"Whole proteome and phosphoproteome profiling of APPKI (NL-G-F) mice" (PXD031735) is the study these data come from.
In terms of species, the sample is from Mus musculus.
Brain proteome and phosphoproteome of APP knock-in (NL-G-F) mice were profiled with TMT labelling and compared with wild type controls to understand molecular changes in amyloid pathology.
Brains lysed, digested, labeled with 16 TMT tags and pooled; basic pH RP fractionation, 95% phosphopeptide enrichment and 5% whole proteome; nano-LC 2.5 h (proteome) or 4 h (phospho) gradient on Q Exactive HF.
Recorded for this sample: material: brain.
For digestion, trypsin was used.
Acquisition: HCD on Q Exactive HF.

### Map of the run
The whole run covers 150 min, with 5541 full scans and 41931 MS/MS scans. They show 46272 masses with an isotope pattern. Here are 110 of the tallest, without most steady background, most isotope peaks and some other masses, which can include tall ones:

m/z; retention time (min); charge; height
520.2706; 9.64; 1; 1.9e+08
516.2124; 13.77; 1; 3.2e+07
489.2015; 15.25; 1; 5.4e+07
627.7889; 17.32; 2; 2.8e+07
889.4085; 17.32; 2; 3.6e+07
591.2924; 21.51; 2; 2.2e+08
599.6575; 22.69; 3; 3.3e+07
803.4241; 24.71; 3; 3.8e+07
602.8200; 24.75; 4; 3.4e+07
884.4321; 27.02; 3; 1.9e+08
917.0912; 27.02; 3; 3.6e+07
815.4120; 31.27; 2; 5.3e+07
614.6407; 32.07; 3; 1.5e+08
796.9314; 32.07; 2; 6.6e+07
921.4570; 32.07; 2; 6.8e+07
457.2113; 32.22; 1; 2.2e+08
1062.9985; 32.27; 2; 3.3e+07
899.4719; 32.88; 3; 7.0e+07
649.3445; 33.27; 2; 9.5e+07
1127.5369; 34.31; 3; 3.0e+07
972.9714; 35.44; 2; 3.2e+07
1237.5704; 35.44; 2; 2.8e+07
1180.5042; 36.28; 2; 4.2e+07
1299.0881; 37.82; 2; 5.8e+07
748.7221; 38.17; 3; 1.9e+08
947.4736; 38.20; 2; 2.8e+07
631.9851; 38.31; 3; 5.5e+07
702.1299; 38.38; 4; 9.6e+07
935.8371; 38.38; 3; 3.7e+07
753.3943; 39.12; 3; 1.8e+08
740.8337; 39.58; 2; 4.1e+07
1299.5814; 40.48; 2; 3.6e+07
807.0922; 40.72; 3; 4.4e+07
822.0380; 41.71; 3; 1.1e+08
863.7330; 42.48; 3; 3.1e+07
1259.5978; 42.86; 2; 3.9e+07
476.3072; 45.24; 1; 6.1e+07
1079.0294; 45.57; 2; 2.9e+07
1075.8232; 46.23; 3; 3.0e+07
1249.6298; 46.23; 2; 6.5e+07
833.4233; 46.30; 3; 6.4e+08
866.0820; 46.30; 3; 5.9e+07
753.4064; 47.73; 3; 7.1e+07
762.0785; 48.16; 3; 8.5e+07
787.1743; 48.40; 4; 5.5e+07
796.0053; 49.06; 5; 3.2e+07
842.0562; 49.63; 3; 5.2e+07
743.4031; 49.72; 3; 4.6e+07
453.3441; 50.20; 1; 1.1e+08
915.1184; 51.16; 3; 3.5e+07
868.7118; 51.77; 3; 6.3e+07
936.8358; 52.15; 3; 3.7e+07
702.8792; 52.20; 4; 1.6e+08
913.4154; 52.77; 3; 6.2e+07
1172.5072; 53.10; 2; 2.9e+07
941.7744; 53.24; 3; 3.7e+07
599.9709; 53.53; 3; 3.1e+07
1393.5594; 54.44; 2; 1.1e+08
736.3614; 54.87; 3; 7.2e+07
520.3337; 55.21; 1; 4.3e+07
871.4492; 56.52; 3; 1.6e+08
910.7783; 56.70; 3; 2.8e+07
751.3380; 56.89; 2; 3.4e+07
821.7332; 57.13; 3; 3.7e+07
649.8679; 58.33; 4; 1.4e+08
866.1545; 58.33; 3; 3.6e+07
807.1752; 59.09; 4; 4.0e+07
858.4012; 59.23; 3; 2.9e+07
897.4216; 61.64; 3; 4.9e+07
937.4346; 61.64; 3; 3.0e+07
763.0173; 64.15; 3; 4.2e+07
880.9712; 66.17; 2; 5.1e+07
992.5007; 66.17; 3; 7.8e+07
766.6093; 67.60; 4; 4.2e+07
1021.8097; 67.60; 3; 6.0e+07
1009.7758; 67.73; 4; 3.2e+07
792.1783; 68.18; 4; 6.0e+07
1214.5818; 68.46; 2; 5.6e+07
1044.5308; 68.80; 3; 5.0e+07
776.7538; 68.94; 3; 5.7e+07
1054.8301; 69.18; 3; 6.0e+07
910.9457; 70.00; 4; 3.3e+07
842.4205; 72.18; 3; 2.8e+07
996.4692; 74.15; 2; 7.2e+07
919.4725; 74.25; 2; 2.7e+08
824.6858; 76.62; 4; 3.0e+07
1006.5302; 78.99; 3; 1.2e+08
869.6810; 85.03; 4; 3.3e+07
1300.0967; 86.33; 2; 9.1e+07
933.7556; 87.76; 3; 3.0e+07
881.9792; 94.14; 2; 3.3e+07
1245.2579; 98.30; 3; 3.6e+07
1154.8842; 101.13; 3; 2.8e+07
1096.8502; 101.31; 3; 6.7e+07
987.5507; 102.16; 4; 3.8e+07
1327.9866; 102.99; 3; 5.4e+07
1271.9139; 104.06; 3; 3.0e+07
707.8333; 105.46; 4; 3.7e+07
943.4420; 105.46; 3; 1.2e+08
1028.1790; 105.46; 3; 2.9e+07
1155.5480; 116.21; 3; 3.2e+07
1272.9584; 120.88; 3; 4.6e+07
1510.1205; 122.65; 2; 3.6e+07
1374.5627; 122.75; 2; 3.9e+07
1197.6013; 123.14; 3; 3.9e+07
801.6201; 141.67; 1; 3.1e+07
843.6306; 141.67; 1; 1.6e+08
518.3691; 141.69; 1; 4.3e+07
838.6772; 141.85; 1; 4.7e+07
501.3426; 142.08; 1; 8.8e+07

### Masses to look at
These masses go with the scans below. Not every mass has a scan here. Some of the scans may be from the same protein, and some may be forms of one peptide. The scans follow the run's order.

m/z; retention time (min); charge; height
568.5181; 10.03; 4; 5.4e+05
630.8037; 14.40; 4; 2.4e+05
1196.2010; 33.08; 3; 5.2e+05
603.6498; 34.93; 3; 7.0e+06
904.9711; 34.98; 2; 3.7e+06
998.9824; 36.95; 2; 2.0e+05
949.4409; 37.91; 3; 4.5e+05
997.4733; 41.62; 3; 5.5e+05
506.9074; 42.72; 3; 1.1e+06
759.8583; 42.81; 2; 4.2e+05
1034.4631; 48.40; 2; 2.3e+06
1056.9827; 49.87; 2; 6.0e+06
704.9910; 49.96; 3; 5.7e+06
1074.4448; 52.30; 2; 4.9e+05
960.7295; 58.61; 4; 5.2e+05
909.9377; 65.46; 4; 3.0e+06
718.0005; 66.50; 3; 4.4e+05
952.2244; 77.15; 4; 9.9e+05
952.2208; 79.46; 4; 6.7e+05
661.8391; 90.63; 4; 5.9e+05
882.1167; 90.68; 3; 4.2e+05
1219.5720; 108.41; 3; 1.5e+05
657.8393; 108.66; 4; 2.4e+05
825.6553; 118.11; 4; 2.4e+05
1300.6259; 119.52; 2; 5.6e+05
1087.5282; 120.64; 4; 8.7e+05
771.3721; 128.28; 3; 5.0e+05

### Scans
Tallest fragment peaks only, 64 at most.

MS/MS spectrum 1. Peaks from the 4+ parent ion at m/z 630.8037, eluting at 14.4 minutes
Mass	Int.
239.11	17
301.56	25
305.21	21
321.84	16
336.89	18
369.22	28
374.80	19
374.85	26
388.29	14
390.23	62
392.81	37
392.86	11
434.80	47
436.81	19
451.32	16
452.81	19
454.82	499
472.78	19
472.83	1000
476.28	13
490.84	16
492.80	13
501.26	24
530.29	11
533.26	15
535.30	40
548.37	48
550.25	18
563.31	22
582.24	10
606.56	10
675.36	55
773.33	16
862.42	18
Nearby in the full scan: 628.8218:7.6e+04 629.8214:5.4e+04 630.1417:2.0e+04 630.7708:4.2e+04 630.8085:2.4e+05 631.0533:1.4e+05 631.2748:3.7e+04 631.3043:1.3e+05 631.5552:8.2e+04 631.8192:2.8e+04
Identified fragments:
548.37: y(2)
563.31: b(3)
305.21: whole tag
862.42: b(6)
451.32: y(1)
476.28: b(2)
Possible sequences: {"(tmtpro)-GNSPSDES(ph)EERERDPK(tmtpro)": "80%", "(tmtpro)-GNSPS(ph)DESEERERDPK(tmtpro)": "10%"}
The peaks do not settle the modification site.
From: Astrotactin-1 (Astn1, Q61137)

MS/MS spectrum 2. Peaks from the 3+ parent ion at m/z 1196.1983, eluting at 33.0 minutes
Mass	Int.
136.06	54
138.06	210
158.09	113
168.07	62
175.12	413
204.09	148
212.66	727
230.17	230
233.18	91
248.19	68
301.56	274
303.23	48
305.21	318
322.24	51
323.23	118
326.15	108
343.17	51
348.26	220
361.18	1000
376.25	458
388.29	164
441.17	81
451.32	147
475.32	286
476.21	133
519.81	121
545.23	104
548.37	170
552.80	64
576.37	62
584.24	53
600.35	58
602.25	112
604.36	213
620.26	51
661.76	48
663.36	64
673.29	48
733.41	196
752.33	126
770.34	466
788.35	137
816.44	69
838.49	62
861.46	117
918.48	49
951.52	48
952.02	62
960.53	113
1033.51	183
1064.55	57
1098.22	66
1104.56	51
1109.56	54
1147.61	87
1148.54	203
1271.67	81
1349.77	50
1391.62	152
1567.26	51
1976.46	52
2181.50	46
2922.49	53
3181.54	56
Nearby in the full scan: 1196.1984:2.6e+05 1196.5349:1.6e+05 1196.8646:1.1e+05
Identified fragments: -
Possible sequences: no peptide assigned

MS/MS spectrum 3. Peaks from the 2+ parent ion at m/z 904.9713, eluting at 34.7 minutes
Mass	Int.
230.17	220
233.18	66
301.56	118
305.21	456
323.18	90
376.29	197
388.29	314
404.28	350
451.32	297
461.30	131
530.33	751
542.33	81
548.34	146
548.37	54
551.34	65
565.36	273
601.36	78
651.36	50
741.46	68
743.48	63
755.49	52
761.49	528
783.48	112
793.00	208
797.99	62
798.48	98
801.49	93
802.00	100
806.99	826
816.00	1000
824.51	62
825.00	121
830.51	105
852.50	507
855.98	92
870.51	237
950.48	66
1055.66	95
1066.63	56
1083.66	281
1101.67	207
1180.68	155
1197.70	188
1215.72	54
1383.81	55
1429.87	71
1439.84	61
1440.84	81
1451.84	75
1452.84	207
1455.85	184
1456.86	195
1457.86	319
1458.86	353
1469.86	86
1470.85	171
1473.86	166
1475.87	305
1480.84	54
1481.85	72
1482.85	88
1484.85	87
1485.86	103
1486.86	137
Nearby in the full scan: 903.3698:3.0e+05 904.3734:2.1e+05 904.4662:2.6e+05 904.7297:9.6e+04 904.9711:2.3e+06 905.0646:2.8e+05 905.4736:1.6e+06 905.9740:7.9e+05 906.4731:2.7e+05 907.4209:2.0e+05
Identified fragments:
530.33: b(3)-H3PO4
761.49: y(4)
305.21: whole tag
404.28: b(1)
451.32: y(1)
1083.66: y(7)-H3PO4
565.36: y(2)
376.29: a(1)
548.34: y(2)-NH3
461.30: b(2)
783.48: b(5)-H3PO4
830.51: y(5)-H3PO4
855.98: precursor-H3PO4^2
542.33: y(7)-H3PO4^2
950.48: b(6)-H3PO4
743.48: y(4)-H2O
Possible sequences: {"(tmtpro)-VGS(ph)PRS(ph)PVNK(tmtpro)": "99%"}
From: Astrotactin-1 (Astn1, Q61137)

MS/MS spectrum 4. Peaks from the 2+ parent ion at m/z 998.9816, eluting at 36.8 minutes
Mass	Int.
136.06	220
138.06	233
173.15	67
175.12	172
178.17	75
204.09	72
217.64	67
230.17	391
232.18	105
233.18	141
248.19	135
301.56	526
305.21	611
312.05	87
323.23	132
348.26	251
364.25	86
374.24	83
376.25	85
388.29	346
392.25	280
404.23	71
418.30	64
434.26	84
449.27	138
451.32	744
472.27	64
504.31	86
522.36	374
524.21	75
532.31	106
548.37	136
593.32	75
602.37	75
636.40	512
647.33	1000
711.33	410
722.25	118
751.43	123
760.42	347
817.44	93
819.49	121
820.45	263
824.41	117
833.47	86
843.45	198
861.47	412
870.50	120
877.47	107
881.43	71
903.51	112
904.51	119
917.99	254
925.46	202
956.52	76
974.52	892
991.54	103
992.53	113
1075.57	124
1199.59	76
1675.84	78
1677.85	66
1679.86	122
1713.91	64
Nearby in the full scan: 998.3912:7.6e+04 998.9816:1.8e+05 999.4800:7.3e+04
Identified fragments:
647.33: b(4)-CH4SO
974.52: y(7)-H3PO4
451.32: y(1)
305.21: whole tag
636.40: y(3)
861.47: b(6)-CH4SO
711.33: b(4)
522.36: y(2)
760.42: b(5)-CH4SO
392.25: b(1)
820.45: y(5)-H3PO4
925.46: b(6)
449.27: b(2)
1075.57: y(8)-H3PO4
751.43: y(4)
824.41: b(5)
877.47: y(6)-H3PO4
532.31: b(3)-CH4SO
364.25: a(1)
Possible sequences: {"(tmtpro)-SGM(ox)DLTPGS(ph)DNAK(tmtpro)": "99%"}
From: Astrotactin-1 (Astn1, Q61137)

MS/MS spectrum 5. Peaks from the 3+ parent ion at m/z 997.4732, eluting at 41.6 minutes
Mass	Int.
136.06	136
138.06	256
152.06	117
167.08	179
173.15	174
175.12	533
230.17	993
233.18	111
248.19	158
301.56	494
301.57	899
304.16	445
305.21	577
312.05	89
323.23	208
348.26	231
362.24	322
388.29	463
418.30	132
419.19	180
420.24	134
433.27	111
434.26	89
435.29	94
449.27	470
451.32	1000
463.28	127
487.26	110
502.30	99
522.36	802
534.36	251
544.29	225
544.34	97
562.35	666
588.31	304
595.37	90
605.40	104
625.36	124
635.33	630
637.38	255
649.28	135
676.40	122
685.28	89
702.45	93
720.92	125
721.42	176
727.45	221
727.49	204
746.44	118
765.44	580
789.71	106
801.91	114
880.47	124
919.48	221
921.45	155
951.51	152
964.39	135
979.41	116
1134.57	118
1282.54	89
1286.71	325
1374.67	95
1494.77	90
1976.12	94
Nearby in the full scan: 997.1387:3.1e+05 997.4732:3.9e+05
Identified fragments:
451.32: y(1)
522.36: y(2)
635.33: b(4)
765.44: y(5)
305.21: whole tag
362.24: b(1)
637.38: y(3)
721.42: y(9)^2 isotope
951.51: y(7)
463.28: b(2)
720.92: y(9)^2
880.47: y(6)
676.40: internal DGK[+304.2071]A
502.30: b(3)-H2O
435.29: a(2)
Possible sequences: {"[+304.2071]-GTGDC[+58.0055]S[+79.9663]DEEVDGK[+304.2071]ADGADAK[+304.2071]": "90%"}
From: Myosin-9 (Myh9, Q8VDD5)

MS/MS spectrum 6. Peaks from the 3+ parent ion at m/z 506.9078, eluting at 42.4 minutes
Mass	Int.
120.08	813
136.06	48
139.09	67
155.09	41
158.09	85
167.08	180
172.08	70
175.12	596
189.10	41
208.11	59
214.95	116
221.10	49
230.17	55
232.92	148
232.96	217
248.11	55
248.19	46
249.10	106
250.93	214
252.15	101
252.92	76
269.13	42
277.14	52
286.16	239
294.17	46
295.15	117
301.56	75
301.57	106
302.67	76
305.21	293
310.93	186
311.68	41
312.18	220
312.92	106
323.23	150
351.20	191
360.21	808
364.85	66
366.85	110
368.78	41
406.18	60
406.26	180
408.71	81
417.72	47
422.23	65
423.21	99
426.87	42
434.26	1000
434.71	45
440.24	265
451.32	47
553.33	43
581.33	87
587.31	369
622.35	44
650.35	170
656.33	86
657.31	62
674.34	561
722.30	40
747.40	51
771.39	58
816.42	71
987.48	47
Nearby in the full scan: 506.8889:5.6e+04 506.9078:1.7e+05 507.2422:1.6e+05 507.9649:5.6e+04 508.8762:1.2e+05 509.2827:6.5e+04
Identified fragments:
434.26: b(1)
120.08: Imm-F
175.12: y(1)
674.34: y(5)
587.31: y(4)
305.21: whole tag
440.24: y(3)
312.18: y(2)
406.26: a(1)
650.35: b(3)-H3PO4
295.15: y(2)-NH3
423.21: y(3)-NH3
581.33: b(2)
656.33: y(5)-H2O
158.09: y(1)-NH3
422.23: y(3)-H2O
657.31: y(5)-NH3
771.39: y(6)
747.40: b(4)-H3PO4
987.48: y(8)-H3PO4
294.17: y(2)-H2O
553.33: a(2)
Possible sequences: {"(tmtpro)-EFS(ph)PSFQHR": "99%"}
From: Junctophilin-3 (Jph3, Q9ET77)

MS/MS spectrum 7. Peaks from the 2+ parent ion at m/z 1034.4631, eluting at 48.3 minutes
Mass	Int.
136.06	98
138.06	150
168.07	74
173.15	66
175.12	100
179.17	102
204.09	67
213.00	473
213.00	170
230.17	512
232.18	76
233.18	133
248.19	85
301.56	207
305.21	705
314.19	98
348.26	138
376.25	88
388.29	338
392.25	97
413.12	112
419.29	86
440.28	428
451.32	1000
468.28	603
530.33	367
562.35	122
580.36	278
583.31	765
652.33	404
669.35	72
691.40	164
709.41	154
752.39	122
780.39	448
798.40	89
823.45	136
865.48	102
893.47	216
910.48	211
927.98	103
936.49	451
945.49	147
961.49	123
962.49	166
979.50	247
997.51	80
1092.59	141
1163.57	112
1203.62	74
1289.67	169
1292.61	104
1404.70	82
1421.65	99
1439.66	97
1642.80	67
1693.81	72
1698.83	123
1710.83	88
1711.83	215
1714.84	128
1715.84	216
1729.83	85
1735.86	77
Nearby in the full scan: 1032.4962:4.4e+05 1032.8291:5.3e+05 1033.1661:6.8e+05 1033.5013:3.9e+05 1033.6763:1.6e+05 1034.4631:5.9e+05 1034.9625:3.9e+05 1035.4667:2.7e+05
Identified fragments:
451.32: y(1)
583.31: b(2)
305.21: whole tag
468.28: b(1)
780.39: b(4)-H3PO4
440.28: a(1)
652.33: b(3)-H3PO4
580.36: y(2)
979.50: y(6)-H3PO4
893.47: b(5)-H3PO4
910.48: y(5)
691.40: y(3)-H2O
709.41: y(3)
1092.59: y(7)-H3PO4
823.45: y(4)
562.35: y(2)-H2O
Possible sequences: {"(tmtpro)-YDS(ph)QLS(ph)SNEEK(tmtpro)": "95%"}
From: Zinc transporter ZIP6 (Slc39a6, Q8C145)

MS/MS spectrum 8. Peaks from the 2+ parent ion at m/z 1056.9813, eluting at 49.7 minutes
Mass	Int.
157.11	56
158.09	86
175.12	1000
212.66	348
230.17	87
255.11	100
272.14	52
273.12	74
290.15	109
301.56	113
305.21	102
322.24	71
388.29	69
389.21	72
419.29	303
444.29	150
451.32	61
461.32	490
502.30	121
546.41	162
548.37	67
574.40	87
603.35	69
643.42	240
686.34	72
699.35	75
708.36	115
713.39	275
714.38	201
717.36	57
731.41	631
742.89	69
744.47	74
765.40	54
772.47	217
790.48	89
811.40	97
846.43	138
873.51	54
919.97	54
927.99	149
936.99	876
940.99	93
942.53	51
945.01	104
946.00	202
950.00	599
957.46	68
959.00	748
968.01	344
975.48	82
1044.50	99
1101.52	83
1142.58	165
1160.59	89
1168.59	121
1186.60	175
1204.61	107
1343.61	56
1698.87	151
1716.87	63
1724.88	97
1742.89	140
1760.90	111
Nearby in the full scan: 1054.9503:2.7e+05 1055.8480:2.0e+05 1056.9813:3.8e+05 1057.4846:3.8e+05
Identified fragments:
175.12: y(1)
731.41: y(6)
461.32: b(1)
713.39: y(6)-H2O
643.42: b(3)-H2O
772.47: b(4)-H2O
714.38: y(6)-NH3
546.41: a(2)
846.43: y(7)
502.30: y(4)
290.15: y(2)
305.21: whole tag
1044.50: y(9)-H3PO4
790.48: b(4)
574.40: b(2)
158.09: y(1)-NH3
975.48: y(8)
273.12: y(2)-NH3
389.21: y(3)
603.35: y(5)
957.46: y(8)-H2O
157.11: y(1)-H2O
873.51: b(5)-H3PO4
272.14: y(2)-H2O
Possible sequences: {"(tmtpro)-RISET(ph)S(ph)EDQTLVDR": "55%", "(tmtpro)-RIS(ph)ETS(ph)EDQTLVDR": "45%"}
The peaks do not settle the modification site.
From: Histamine H1 receptor (Hrh1, P70174)

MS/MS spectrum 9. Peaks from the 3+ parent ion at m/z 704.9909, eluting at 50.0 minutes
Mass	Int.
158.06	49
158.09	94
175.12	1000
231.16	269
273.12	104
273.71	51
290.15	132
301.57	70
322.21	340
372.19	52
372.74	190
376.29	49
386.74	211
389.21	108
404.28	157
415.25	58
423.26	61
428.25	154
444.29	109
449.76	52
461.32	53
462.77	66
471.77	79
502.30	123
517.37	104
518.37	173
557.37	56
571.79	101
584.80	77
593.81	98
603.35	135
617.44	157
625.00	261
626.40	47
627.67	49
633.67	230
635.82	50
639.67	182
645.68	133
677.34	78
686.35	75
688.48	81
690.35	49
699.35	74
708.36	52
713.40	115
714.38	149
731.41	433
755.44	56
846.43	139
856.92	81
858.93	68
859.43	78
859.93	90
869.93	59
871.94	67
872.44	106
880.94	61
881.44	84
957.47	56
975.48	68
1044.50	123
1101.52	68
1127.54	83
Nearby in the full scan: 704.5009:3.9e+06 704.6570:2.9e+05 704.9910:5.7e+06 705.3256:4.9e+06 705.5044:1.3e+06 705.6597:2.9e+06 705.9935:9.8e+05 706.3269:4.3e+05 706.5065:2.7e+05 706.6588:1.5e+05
Identified fragments:
175.12: y(1)
731.41: y(6)
322.21: b(3)-H3PO4^2
231.16: b(1)^2
386.74: b(4)-H3PO4^2
714.38: y(6)-NH3
846.43: y(7)
603.35: y(5)
290.15: y(2)
502.30: y(4)
1044.50: y(9)-H3PO4
389.21: y(3)
273.12: y(2)-NH3
158.09: y(1)-NH3
975.48: y(8)
957.47: y(8)-H2O
557.37: b(2)-NH3
461.32: b(1)
372.19: y(3)-NH3
Possible sequences: {"(tmtpro)-RIS(ph)ETS(ph)EDQTLVDR": "95%"}
From: Histamine H1 receptor (Hrh1, P70174)

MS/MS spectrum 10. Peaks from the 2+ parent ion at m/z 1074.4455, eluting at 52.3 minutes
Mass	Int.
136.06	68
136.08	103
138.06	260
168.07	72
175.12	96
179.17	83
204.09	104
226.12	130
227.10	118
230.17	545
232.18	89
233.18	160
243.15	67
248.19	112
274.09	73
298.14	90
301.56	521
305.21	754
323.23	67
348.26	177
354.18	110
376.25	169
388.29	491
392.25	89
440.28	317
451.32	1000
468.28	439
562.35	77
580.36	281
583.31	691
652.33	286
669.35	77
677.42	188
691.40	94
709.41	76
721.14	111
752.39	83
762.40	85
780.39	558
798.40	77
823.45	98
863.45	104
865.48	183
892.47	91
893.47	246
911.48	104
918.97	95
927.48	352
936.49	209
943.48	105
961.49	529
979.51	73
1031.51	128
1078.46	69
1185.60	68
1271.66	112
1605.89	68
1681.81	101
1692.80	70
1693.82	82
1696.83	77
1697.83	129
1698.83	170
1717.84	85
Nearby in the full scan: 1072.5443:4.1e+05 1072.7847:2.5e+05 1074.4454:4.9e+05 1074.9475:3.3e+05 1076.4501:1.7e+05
Against scan 7, this peptide measures about 79.96 Da heavier. Recurring here: that scan's b(1), b(2), y(1), y(2), y(3) and y(4).
Identified fragments:
451.32: y(1)
305.21: whole tag
583.31: b(2)
780.39: b(4)-H3PO4
468.28: b(1)
440.28: a(1)
652.33: b(3)-H3PO4
580.36: y(2)
893.47: b(5)-H3PO4
136.08: Imm-Y
823.45: y(4)
691.40: y(3)-H2O
892.47: y(5)-H3PO4
562.35: y(2)-H2O
709.41: y(3)
Possible sequences: {"(tmtpro)-YDS(ph)QLS(ph)S(ph)NEEK(tmtpro)": "90%"}
From: Zinc transporter ZIP6 (Slc39a6, Q8C145)

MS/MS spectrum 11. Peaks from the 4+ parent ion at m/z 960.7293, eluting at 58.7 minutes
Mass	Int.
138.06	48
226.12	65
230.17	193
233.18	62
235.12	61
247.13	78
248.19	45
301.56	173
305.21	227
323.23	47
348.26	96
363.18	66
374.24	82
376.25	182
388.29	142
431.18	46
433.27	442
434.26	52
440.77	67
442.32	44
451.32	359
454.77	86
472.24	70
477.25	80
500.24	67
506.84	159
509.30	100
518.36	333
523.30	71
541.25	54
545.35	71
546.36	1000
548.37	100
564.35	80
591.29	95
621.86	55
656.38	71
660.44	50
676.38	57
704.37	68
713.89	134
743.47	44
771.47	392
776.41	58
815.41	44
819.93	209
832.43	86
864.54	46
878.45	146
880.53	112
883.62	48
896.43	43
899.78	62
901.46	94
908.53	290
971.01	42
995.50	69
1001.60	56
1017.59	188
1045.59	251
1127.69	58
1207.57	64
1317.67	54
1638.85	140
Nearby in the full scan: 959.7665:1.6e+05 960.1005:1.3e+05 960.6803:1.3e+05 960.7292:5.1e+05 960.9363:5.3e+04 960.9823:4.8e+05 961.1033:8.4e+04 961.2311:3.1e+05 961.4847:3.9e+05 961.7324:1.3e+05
Identified fragments:
546.36: b(3)
433.27: b(2)
771.47: b(5)
451.32: y(1)
518.36: a(3)
908.53: b(6)
1045.59: b(7)
305.21: whole tag
819.93: y(9)-H3PO4^2
1017.59: a(7)
376.25: b(1)
506.84: y(3)^2
1638.85: y(9)-H3PO4
713.89: y(7)-H3PO4^2
880.53: a(6)
348.26: a(1)
901.46: y(10)-H3PO4^2
454.77: b(6)^2
564.35: y(4)^2
523.30: b(7)^2
656.38: y(6)-H3PO4^2
500.24: internal PQHH
363.18: internal PQH
226.12: internal PQ
1207.57: b(19)-NH3^2
235.12: internal HP
1127.69: y(4)
621.86: y(5)^2
541.25: internal PPM(ox)AQ
883.62: y(2)
743.47: a(5)
442.32: y(2)^2
971.01: b(15)^2
Possible sequences: {"(tmtpro)-AGIPQHHPPM(ox)AQNLQYPDDS(ph)DDEK(tmtpro)K(tmtpro)": "99%"}
From: Nectin-1 (Nectin1, Q9JKF6)

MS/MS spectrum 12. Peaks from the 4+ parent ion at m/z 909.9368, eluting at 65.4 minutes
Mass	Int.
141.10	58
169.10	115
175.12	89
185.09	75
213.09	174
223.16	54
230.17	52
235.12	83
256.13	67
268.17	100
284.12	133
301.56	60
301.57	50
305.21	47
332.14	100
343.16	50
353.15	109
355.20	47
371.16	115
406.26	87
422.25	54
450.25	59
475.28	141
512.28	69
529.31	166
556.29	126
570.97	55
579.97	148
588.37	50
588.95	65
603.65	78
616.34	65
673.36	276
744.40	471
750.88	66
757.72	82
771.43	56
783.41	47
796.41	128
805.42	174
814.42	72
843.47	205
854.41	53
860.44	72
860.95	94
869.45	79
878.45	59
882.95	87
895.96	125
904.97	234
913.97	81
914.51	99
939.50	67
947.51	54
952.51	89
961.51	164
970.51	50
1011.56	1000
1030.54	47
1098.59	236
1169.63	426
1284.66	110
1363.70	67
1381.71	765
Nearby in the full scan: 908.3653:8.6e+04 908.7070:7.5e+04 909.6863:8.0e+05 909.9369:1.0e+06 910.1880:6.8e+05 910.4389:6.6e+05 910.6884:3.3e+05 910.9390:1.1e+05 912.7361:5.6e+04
Identified fragments:
1011.56: y(11)
1381.71: y(15)
744.40: y(8)
1169.63: y(13)
673.36: y(7)
1098.59: y(12)
843.47: y(9)
213.09: internal PD
529.31: y(5)
475.28: b(2)-H3PO4
284.12: internal PDA
371.16: internal PDAS
169.10: internal PA
1284.66: y(14)
268.17: internal PAV
914.51: y(10)
175.12: y(1)
406.26: b(1)
235.12: internal HP
185.09: internal SP
512.28: y(5)-NH3
1363.70: y(15)-H2O
256.13: internal ASP
750.88: y(16)-H2O^2
616.34: y(6)
878.45: y(19)-H2O^2
141.10: internal PA-CO
854.41: b(12)-H3PO4^2
588.37: b(3)-H3PO4
355.20: internal SPAV
305.21: whole tag
Possible sequences: {"(tmtpro)-TS(ph)INS(ph)LRSEHTN(deam)GAALHPDASPAVAGSPAVSR isolated at M+1": "80%", "(tmtpro)-TS(ph)IN(deam)S(ph)LRSEHTNGAALHPDASPAVAGSPAVSR isolated at M+1": "5%"}
From: Junctophilin-3 (Jph3, Q9ET77)

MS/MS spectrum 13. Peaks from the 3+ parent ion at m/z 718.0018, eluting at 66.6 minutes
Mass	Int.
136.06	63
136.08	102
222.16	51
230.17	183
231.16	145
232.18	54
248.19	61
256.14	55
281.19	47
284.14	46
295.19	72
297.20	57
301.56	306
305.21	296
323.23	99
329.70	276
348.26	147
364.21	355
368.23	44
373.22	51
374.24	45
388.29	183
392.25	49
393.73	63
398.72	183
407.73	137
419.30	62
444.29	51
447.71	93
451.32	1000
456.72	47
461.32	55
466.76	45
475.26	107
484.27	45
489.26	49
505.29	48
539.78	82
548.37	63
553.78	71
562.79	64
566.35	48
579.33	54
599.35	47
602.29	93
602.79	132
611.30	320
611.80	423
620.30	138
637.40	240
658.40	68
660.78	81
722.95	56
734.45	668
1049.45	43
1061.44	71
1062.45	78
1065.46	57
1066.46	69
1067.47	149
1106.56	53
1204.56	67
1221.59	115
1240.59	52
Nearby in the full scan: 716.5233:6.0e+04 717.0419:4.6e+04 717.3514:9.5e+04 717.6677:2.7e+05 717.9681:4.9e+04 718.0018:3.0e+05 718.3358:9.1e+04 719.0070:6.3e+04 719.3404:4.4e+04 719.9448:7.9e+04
Identified fragments:
451.32: y(1)
734.45: y(3)
305.21: whole tag
329.70: b(3)-H3PO4^2
637.40: y(2)
231.16: b(1)^2
136.08: Imm-Y
295.19: b(2)^2
658.40: b(3)-H3PO4
461.32: b(1)
373.22: b(4)-H3PO4^2
456.72: b(5)-H3PO4^2
Possible sequences: {"(tmtpro)-RQS(ph)SS(ph)YEDPWK(tmtpro) isolated at M+1": "65%", "(tmtpro)-RQS(ph)SSY(ph)EDPWK(tmtpro) isolated at M+1": "10%", "(tmtpro)-RQS(ph)S(ph)SYEDPWK(tmtpro) isolated at M+1": "5%"}
The peaks do not settle the modification site.
From: RalBP1-associated Eps domain-containing protein 1 (Reps1, O54916), if the peptide is right

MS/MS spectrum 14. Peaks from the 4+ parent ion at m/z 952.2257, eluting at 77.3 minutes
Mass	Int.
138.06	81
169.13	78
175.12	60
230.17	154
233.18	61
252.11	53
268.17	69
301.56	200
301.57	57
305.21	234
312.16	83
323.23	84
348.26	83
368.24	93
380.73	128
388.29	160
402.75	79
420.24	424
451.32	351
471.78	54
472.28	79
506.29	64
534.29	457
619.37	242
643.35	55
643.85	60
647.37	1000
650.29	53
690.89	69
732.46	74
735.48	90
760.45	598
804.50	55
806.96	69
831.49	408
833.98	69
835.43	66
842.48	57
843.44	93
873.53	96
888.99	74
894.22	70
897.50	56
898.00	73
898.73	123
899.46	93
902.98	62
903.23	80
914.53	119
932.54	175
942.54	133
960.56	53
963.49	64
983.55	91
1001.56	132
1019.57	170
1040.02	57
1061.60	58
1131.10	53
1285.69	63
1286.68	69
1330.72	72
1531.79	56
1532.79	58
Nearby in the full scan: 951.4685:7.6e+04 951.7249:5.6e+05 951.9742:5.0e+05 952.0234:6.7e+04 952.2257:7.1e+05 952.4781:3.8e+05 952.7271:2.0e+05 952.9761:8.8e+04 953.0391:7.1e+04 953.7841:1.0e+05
Identified fragments:
647.37: b(3)
760.45: b(4)
534.29: b(2)
420.24: b(1)
831.49: b(5)
451.32: y(1)
619.37: a(3)
305.21: whole tag
932.54: b(6)
1019.57: b(7)
1001.56: b(7)-H2O
914.53: b(6)-H2O
368.24: y(3)^2
735.48: y(3)
312.16: internal PVD
402.75: y(4)-H3PO4^2
732.46: a(4)
1330.72: b(10)
506.29: a(2)
1532.79: b(12) isotope
1040.02: b(17)-H2O^2
1531.79: b(12)
804.50: y(4)-H3PO4
252.11: internal NH
650.29: internal PVDSNH
Possible sequences: {"(tmtpro)-DNIIATSPVDSNHQQATLLSHTSS(ph)S(ph)QRK(tmtpro) isolated at M+2": "25%", "(tmtpro)-DNIIATSPVDSNHQQAT(ph)LLSHTSSS(ph)QRK(tmtpro) isolated at M+2": "15%", "(tmtpro)-DNIIATSPVDSNHQQATLLSHT(ph)SSS(ph)QRK(tmtpro) isolated at M+2": "15%", "(tmtpro)-DNIIATSPVDSNHQQATLLS(ph)HTSSS(ph)QRK(tmtpro) isolated at M+2": "15%"}
The peaks do not settle the modification site.
From: Astrotactin-1 (Astn1, Q61137), if the peptide is right

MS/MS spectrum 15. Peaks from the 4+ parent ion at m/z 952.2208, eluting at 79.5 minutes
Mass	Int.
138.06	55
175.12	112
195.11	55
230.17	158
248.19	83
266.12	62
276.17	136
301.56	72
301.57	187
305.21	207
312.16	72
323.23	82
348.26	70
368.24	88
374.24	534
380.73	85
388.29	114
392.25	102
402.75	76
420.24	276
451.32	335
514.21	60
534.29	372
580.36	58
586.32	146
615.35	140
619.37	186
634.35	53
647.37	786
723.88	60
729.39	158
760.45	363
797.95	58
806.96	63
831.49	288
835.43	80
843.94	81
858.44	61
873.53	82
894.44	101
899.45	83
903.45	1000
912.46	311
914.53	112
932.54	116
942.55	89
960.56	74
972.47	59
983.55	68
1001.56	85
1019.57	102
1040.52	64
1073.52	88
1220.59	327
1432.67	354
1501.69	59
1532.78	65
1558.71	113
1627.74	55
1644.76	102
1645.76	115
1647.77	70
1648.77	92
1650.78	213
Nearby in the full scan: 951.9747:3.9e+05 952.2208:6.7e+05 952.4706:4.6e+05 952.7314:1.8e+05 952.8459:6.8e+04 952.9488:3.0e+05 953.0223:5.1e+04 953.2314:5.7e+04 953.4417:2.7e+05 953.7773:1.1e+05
Identified fragments:
647.37: b(3)
534.29: b(2)
760.45: b(4)
451.32: y(1)
831.49: b(5)
420.24: b(1)
305.21: whole tag
619.37: a(3)
932.54: b(6)
914.53: b(6)-H2O
392.25: a(1)
1019.57: b(7)
368.24: y(3)^2
1001.56: b(7)-H2O
402.75: y(4)-H3PO4^2
312.16: internal PVD
1040.52: b(17)-NH3^2
Possible sequences: {"(tmtpro)-DNIIATSPVDSNHQQATLLSHTSS(ph)S(ph)QRK(tmtpro) isolated at M+2": "15%", "(tmtpro)-DNIIATSPVDSNHQQATLLS(ph)HTSSS(ph)QRK(tmtpro) isolated at M+2": "15%", "(tmtpro)-DNIIATSPVDSNHQQATLLSHT(ph)SSS(ph)QRK(tmtpro) isolated at M+2": "15%", "(tmtpro)-DNIIATSPVDSNHQQATLLSHTS(ph)SS(ph)QRK(tmtpro) isolated at M+2": "10%"}
The peaks do not settle the modification site.
From: Astrotactin-1 (Astn1, Q61137), if the peptide is right

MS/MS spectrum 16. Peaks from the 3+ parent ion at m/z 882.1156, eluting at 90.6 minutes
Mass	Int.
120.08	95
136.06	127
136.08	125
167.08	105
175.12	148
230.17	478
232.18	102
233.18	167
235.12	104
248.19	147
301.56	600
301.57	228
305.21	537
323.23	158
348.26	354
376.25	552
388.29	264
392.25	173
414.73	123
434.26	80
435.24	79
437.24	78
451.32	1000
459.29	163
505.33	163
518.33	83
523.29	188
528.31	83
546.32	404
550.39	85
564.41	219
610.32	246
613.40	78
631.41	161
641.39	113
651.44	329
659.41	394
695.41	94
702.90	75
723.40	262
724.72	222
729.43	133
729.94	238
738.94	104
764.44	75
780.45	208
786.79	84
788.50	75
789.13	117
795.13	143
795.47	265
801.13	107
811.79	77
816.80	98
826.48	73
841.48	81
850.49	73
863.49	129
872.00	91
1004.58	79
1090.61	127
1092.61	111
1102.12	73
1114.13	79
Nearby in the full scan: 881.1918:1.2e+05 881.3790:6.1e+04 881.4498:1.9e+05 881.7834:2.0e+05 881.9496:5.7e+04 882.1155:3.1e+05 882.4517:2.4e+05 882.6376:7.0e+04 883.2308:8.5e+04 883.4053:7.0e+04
Identified fragments:
451.32: y(1)
376.25: b(1)
305.21: whole tag
546.32: b(3)-CH4SO
659.41: b(4)-CH4SO
348.26: a(1)
651.44: y(3)
723.40: b(4)
610.32: b(3)
729.94: y(10)-H3PO4^2 isotope
564.41: y(2)
523.29: b(2)
459.29: b(2)-CH4SO
729.43: y(10)-H3PO4^2
120.08: Imm-F
695.41: a(4)
1004.58: y(6)-H3PO4
788.50: y(4)
Possible sequences: {"(tmtpro)-AM(ox)SIPTS(ph)PTRVS(ph)FHSIK(tmtpro) isolated at M+1": "60%", "(tmtpro)-AM(ox)SIPTS(ph)PT(ph)RVSFHSIK(tmtpro) isolated at M+1": "15%", "(tmtpro)-AM(ox)SIPT(ph)SPTRVS(ph)FHSIK(tmtpro) isolated at M+1": "10%"}
The peaks do not settle the modification site.
From: Corticotropin-releasing factor receptor 1 (Crhr1, P35347)

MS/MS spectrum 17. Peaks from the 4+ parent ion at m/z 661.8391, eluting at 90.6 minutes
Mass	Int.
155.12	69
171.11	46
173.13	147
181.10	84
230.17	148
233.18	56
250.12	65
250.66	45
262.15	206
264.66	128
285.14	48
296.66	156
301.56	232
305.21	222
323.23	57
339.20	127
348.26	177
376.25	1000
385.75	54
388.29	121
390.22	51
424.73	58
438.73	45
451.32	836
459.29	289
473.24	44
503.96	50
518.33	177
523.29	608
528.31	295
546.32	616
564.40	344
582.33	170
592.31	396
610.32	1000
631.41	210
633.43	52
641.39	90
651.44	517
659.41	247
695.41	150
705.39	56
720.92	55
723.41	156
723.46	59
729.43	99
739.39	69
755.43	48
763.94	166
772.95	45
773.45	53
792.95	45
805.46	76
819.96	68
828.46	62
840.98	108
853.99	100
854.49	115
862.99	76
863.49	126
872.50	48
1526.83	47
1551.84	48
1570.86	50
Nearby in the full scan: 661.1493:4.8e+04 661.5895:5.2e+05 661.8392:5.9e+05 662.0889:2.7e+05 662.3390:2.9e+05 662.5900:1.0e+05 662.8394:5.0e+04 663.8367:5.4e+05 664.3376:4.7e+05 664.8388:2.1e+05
Identified fragments:
376.25: b(1)
610.32: b(3)
451.32: y(1)
546.32: b(3)-CH4SO
523.29: b(2)
651.44: y(3)
592.31: b(3)-H2O
564.40: y(2)
459.29: b(2)-CH4SO
659.41: b(4)-CH4SO
305.21: whole tag
348.26: a(1)
582.33: a(3)
723.41: b(4)
695.41: a(4)
729.43: y(10)-H3PO4^2
705.39: b(4)-H2O
385.75: y(4)-H2O^2
773.45: y(11)-H3PO4^2 isotope
633.43: y(3)-H2O
285.14: internal FH
772.95: y(11)-H3PO4^2
Possible sequences: {"(tmtpro)-AM(ox)SIPT(ph)SPTRVS(ph)FHSIK(tmtpro) isolated at M+1": "25%", "(tmtpro)-AM(ox)SIPTS(ph)PTRVS(ph)FHSIK(tmtpro) isolated at M+1": "20%", "(tmtpro)-AM(ox)SIPT(ph)SPT(ph)RVSFHSIK(tmtpro) isolated at M+1": "15%", "(tmtpro)-AM(ox)SIPT(ph)S(ph)PTRVSFHSIK(tmtpro) isolated at M+1": "15%"}
The peaks do not settle the modification site.
From: Corticotropin-releasing factor receptor 1 (Crhr1, P35347), if the peptide is right

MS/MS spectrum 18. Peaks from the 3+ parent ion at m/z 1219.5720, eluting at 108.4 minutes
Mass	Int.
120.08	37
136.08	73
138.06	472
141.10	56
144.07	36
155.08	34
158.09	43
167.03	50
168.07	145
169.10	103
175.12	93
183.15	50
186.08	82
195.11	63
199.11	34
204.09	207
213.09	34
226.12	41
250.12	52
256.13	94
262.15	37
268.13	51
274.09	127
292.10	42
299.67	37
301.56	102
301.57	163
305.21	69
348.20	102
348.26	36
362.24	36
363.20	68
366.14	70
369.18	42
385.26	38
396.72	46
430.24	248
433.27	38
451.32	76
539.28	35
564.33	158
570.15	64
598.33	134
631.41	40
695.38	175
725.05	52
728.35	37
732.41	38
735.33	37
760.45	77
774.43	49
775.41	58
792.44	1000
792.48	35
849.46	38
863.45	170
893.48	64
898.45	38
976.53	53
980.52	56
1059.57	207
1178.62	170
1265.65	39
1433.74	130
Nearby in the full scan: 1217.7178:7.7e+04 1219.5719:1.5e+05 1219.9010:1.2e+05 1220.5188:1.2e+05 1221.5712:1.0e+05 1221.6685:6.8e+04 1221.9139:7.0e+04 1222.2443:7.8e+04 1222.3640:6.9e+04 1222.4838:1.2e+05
Identified fragments:
792.44: y(8)
430.24: y(4)
1059.57: b(8)-H3PO4
695.38: y(7)
863.45: b(6)
1178.62: y(12)
564.33: b(3)
598.33: y(6)
1433.74: y(15)
169.10: internal PA
348.20: y(7)^2
256.13: internal PAS
175.12: y(1)
305.21: whole tag
363.20: internal PPPA
893.48: y(9)
195.11: internal PP
775.41: y(8)-NH3
980.52: y(10)
141.10: internal PA-CO
976.53: b(7)
774.43: y(8)-H2O
396.72: y(8)^2
158.09: y(1)-NH3
1265.65: y(13)
898.45: y(18)^2
262.15: y(2)
299.67: y(6)^2
120.08: Imm-F
362.24: b(1)
199.11: internal TP
213.09: internal PD
Possible sequences: {"(tmtpro)-GTTPSDLT(ph)PDDS(ph)PLQSFPASPTSTPPPAPASR": "65%", "(tmtpro)-GTTPSDLT(ph)PDDSPLQS(ph)FPASPTSTPPPAPASR": "15%", "(tmtpro)-GTTPSDLTPDDS(ph)PLQS(ph)FPASPTSTPPPAPASR": "5%"}
The peaks do not settle the modification site.
From: Junctophilin-3 (Jph3, Q9ET77)

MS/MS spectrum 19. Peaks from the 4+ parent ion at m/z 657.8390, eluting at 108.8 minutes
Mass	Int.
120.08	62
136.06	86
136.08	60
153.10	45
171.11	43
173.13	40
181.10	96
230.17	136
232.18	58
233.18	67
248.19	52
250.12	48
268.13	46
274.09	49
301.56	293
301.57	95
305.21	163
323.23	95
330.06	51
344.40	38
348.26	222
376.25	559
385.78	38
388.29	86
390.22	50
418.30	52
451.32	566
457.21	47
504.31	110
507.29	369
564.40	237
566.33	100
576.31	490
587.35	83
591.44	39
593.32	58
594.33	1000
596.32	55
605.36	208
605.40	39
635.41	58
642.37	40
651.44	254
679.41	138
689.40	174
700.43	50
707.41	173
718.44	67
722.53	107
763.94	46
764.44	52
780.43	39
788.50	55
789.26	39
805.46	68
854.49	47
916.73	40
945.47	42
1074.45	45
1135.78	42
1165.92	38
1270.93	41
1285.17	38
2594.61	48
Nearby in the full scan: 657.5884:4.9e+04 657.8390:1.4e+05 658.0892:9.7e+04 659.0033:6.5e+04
Identified fragments:
594.33: b(3)
451.32: y(1)
376.25: b(1)
576.31: b(3)-H2O
507.29: b(2)
651.44: y(3)
564.40: y(2)
348.26: a(1)
689.40: b(4)-H2O
707.41: b(4)
305.21: whole tag
679.41: a(4)
566.33: a(3)
120.08: Imm-F
788.50: y(4)
Possible sequences: {"(tmtpro)-AMSIPTS(ph)PTRVS(ph)FHSIK(tmtpro) isolated at M+1": "40%", "(tmtpro)-AMSIPT(ph)S(ph)PTRVSFHSIK(tmtpro) isolated at M+1": "25%", "(tmtpro)-AMSIPTS(ph)PT(ph)RVSFHSIK(tmtpro) isolated at M+1": "15%", "(tmtpro)-AMSIPT(ph)SPTRVS(ph)FHSIK(tmtpro) isolated at M+1": "5%"}
The peaks do not settle the modification site.
From: Corticotropin-releasing factor receptor 1 (Crhr1, P35347)

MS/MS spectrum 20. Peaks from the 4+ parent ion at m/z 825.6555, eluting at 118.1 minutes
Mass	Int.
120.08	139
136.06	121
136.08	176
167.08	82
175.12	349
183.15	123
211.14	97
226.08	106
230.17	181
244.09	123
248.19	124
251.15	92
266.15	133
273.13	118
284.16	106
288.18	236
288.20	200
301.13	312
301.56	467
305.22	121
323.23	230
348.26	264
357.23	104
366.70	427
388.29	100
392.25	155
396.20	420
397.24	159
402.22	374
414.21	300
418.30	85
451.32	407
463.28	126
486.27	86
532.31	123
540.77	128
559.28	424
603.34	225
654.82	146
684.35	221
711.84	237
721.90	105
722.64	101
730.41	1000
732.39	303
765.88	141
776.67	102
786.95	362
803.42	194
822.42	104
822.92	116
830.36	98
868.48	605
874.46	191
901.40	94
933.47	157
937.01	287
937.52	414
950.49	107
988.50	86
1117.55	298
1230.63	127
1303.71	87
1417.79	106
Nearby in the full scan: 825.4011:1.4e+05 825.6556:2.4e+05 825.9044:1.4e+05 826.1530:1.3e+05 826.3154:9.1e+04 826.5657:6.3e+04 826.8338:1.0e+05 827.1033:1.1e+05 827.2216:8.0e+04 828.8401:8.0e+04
Identified fragments:
730.41: y(14)-H3PO4^2
868.48: y(16)-H3PO4^2
937.52: y(17)-H3PO4^2 isotope
786.95: y(15)-H3PO4^2
175.12: y(1)
301.13: internal HY
732.39: b(5)-H3PO4
414.21: internal IHY
1117.55: b(9)-H3PO4
937.01: y(17)-H3PO4^2
603.34: b(4)-H3PO4
684.35: b(11)-H3PO4^2
288.20: y(2)
803.42: b(6)-H3PO4
874.46: b(7)-H3PO4
136.08: Imm-Y
397.24: internal IPSV
392.25: b(1)
765.88: b(12)-H3PO4^2
266.15: internal PSV-H2O
1230.63: b(10)-H3PO4
463.28: b(2)
244.09: internal NE
532.31: b(3)-H3PO4
183.15: internal IP-CO
305.22: whole tag
273.13: internal HY-CO
822.92: b(13)-H3PO4^2 isotope
950.49: y(9)-H3PO4
226.08: internal NE-H2O
284.16: internal PSV
822.42: b(13)-H3PO4^2
357.23: y(3)-H3PO4
830.36: b(5)
211.14: internal IP
901.40: b(6)
251.15: internal IH
988.50: b(8)-H3PO4
486.27: y(4)-H3PO4
Possible sequences: {"(tmtpro)-SAS(ph)AEAANEIHYIPSVLIGGHGRES(ph)LR isolated at M+1": "95%"}
From: Astrotactin-1 (Astn1, Q61137)

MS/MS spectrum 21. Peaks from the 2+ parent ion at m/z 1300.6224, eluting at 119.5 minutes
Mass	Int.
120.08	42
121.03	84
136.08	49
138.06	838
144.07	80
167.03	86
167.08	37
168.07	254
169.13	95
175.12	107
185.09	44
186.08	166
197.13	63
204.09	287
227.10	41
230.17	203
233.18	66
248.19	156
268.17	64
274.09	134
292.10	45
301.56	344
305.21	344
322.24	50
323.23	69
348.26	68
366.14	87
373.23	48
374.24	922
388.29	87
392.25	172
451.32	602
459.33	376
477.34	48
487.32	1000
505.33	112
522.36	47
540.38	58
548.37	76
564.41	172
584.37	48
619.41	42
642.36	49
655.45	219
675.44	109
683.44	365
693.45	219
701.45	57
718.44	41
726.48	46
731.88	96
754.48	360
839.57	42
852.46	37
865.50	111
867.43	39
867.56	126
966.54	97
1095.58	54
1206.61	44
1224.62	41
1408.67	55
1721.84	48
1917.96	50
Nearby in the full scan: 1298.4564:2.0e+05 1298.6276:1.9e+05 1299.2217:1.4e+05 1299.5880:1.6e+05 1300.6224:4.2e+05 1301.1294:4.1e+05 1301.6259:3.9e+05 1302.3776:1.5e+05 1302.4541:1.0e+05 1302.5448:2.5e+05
Identified fragments:
487.32: b(2)-H3PO4
451.32: y(1)
683.44: b(4)-H3PO4
754.48: b(5)-H3PO4
305.21: whole tag
693.45: y(3)
564.41: y(2)
867.56: b(6)-H3PO4
865.50: y(5)
675.44: y(3)-H2O
966.54: y(6)
268.17: internal PVA
1408.67: y(10)-H3PO4
1095.58: y(7)
1917.96: y(15)-H3PO4
584.37: b(3)-H3PO4
1721.84: y(13)-H3PO4
1206.61: y(8)-H2O
1224.62: y(8)
852.46: b(5)
Possible sequences: {"(tmtpro)-S(ph)LPVALES(ph)DEETGDELK(tmtpro)": "99%"}
From: Junctophilin-3 (Jph3, Q9ET77)

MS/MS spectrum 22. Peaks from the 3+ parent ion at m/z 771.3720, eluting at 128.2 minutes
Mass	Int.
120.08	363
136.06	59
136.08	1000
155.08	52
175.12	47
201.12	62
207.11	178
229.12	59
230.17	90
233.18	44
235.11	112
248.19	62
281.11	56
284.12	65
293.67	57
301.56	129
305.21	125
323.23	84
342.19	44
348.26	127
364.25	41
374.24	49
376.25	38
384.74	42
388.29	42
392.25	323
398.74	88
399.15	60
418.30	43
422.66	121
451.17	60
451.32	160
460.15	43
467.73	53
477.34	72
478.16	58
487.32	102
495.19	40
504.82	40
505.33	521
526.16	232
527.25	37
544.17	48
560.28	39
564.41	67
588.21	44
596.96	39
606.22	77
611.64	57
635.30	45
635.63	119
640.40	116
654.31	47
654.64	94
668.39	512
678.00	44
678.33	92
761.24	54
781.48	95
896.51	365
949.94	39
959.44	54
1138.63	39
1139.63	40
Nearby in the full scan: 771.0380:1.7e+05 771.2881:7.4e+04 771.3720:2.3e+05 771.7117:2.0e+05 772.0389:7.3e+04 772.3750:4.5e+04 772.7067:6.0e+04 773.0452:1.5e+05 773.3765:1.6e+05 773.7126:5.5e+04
Identified fragments:
120.08: Imm-F
305.21: whole tag
422.66: y(6)^2
175.12: y(1)
Possible sequences: {"(tmtpro)-GIRS(ph)GALRSGQPT(ph)EDFR isolated at M+1": "10%", "(tmtpro)-GIRSGALRS(ph)GQPT(ph)EDFR isolated at M+1": "10%", "(tmtpro)-GIRS(ph)GALRS(ph)GQPTEDFR isolated at M+1": "5%"}
The peaks do not settle the modification site.
From: Junctophilin-3 (Jph3, Q9ET77), if the peptide is right

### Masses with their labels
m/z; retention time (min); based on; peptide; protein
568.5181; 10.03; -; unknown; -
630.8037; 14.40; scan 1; (tmtpro)-GNSPSDES(ph)EERERDPK(tmtpro) (site uncertain); Astn1
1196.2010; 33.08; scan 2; unknown; -
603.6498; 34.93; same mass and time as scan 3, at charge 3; (tmtpro)-VGS(ph)PRS(ph)PVNK(tmtpro); Astn1
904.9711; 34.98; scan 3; (tmtpro)-VGS(ph)PRS(ph)PVNK(tmtpro); Astn1
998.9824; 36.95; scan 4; (tmtpro)-SGM(ox)DLTPGS(ph)DNAK(tmtpro); Astn1
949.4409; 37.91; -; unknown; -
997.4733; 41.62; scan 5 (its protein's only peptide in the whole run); [+304.2071]-GTGDC[+58.0055]S[+79.9663]DEEVDGK[+304.2071]ADGADAK[+304.2071]; Myh9 (rests on one peptide)
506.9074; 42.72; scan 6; (tmtpro)-EFS(ph)PSFQHR; Jph3
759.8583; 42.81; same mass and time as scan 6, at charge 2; (tmtpro)-EFS(ph)PSFQHR; Jph3
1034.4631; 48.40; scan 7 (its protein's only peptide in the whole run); (tmtpro)-YDS(ph)QLS(ph)SNEEK(tmtpro); Slc39a6 (rests on one peptide)
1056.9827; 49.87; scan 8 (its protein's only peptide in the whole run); (tmtpro)-RISET(ph)S(ph)EDQTLVDR (site uncertain); Hrh1 (rests on one peptide)
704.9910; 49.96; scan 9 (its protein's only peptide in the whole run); (tmtpro)-RIS(ph)ETS(ph)EDQTLVDR; Hrh1 (rests on one peptide)
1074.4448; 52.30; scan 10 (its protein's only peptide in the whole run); (tmtpro)-YDS(ph)QLS(ph)S(ph)NEEK(tmtpro); Slc39a6 (rests on one peptide)
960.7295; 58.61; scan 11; (tmtpro)-AGIPQHHPPM(ox)AQNLQYPDDS(ph)DDEK(tmtpro)K(tmtpro); Nectin1
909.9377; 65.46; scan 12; (tmtpro)-TS(ph)INS(ph)LRSEHTN(deam)GAALHPDASPAVAGSPAVSR isolated at M+1 (uncertain); Jph3
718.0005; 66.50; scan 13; (tmtpro)-RQS(ph)SS(ph)YEDPWK(tmtpro) isolated at M+1 (uncertain); Reps1, if the peptide is right
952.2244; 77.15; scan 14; (tmtpro)-DNIIATSPVDSNHQQATLLSHTSS(ph)S(ph)QRK(tmtpro) isolated at M+2 (only a guess); Astn1, if the peptide is right
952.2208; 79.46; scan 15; (tmtpro)-DNIIATSPVDSNHQQATLLSHTSS(ph)S(ph)QRK(tmtpro) isolated at M+2 (only a guess); Astn1, if the peptide is right
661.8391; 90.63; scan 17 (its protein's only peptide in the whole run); (tmtpro)-AM(ox)SIPT(ph)SPTRVS(ph)FHSIK(tmtpro) isolated at M+1 (only a guess); Crhr1, if the peptide is right (rests on one peptide)
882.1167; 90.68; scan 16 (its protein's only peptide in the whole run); (tmtpro)-AM(ox)SIPTS(ph)PTRVS(ph)FHSIK(tmtpro) isolated at M+1 (site uncertain); Crhr1 (rests on one peptide)
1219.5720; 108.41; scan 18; (tmtpro)-GTTPSDLT(ph)PDDS(ph)PLQSFPASPTSTPPPAPASR (site uncertain); Jph3
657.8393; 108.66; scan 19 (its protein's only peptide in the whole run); (tmtpro)-AMSIPTS(ph)PTRVS(ph)FHSIK(tmtpro) isolated at M+1 (site uncertain); Crhr1 (rests on one peptide)
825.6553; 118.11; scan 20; (tmtpro)-SAS(ph)AEAANEIHYIPSVLIGGHGRES(ph)LR isolated at M+1; Astn1
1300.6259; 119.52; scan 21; (tmtpro)-S(ph)LPVALES(ph)DEETGDELK(tmtpro); Jph3
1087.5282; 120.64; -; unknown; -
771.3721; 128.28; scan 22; (tmtpro)-GIRS(ph)GALRSGQPT(ph)EDFR isolated at M+1 (only a guess); Jph3, if the peptide is right

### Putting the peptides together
- Scans 1, 3, 4 and 20: 4 peptides of Astrotactin-1 (Astn1, Q61137). These scans cover residues 192-218, 282-294, 374-383 and 899-914 of its 1302 residues. Scans 14 and 15 may belong here too.
- Scans 6, 12, 18 and 21: 4 peptides of Junctophilin-3 (Jph3, Q9ET77). These scans cover residues 162-193, 418-426, 464-495 and 699-715 of its 744 residues. Scan 22 may belong here too.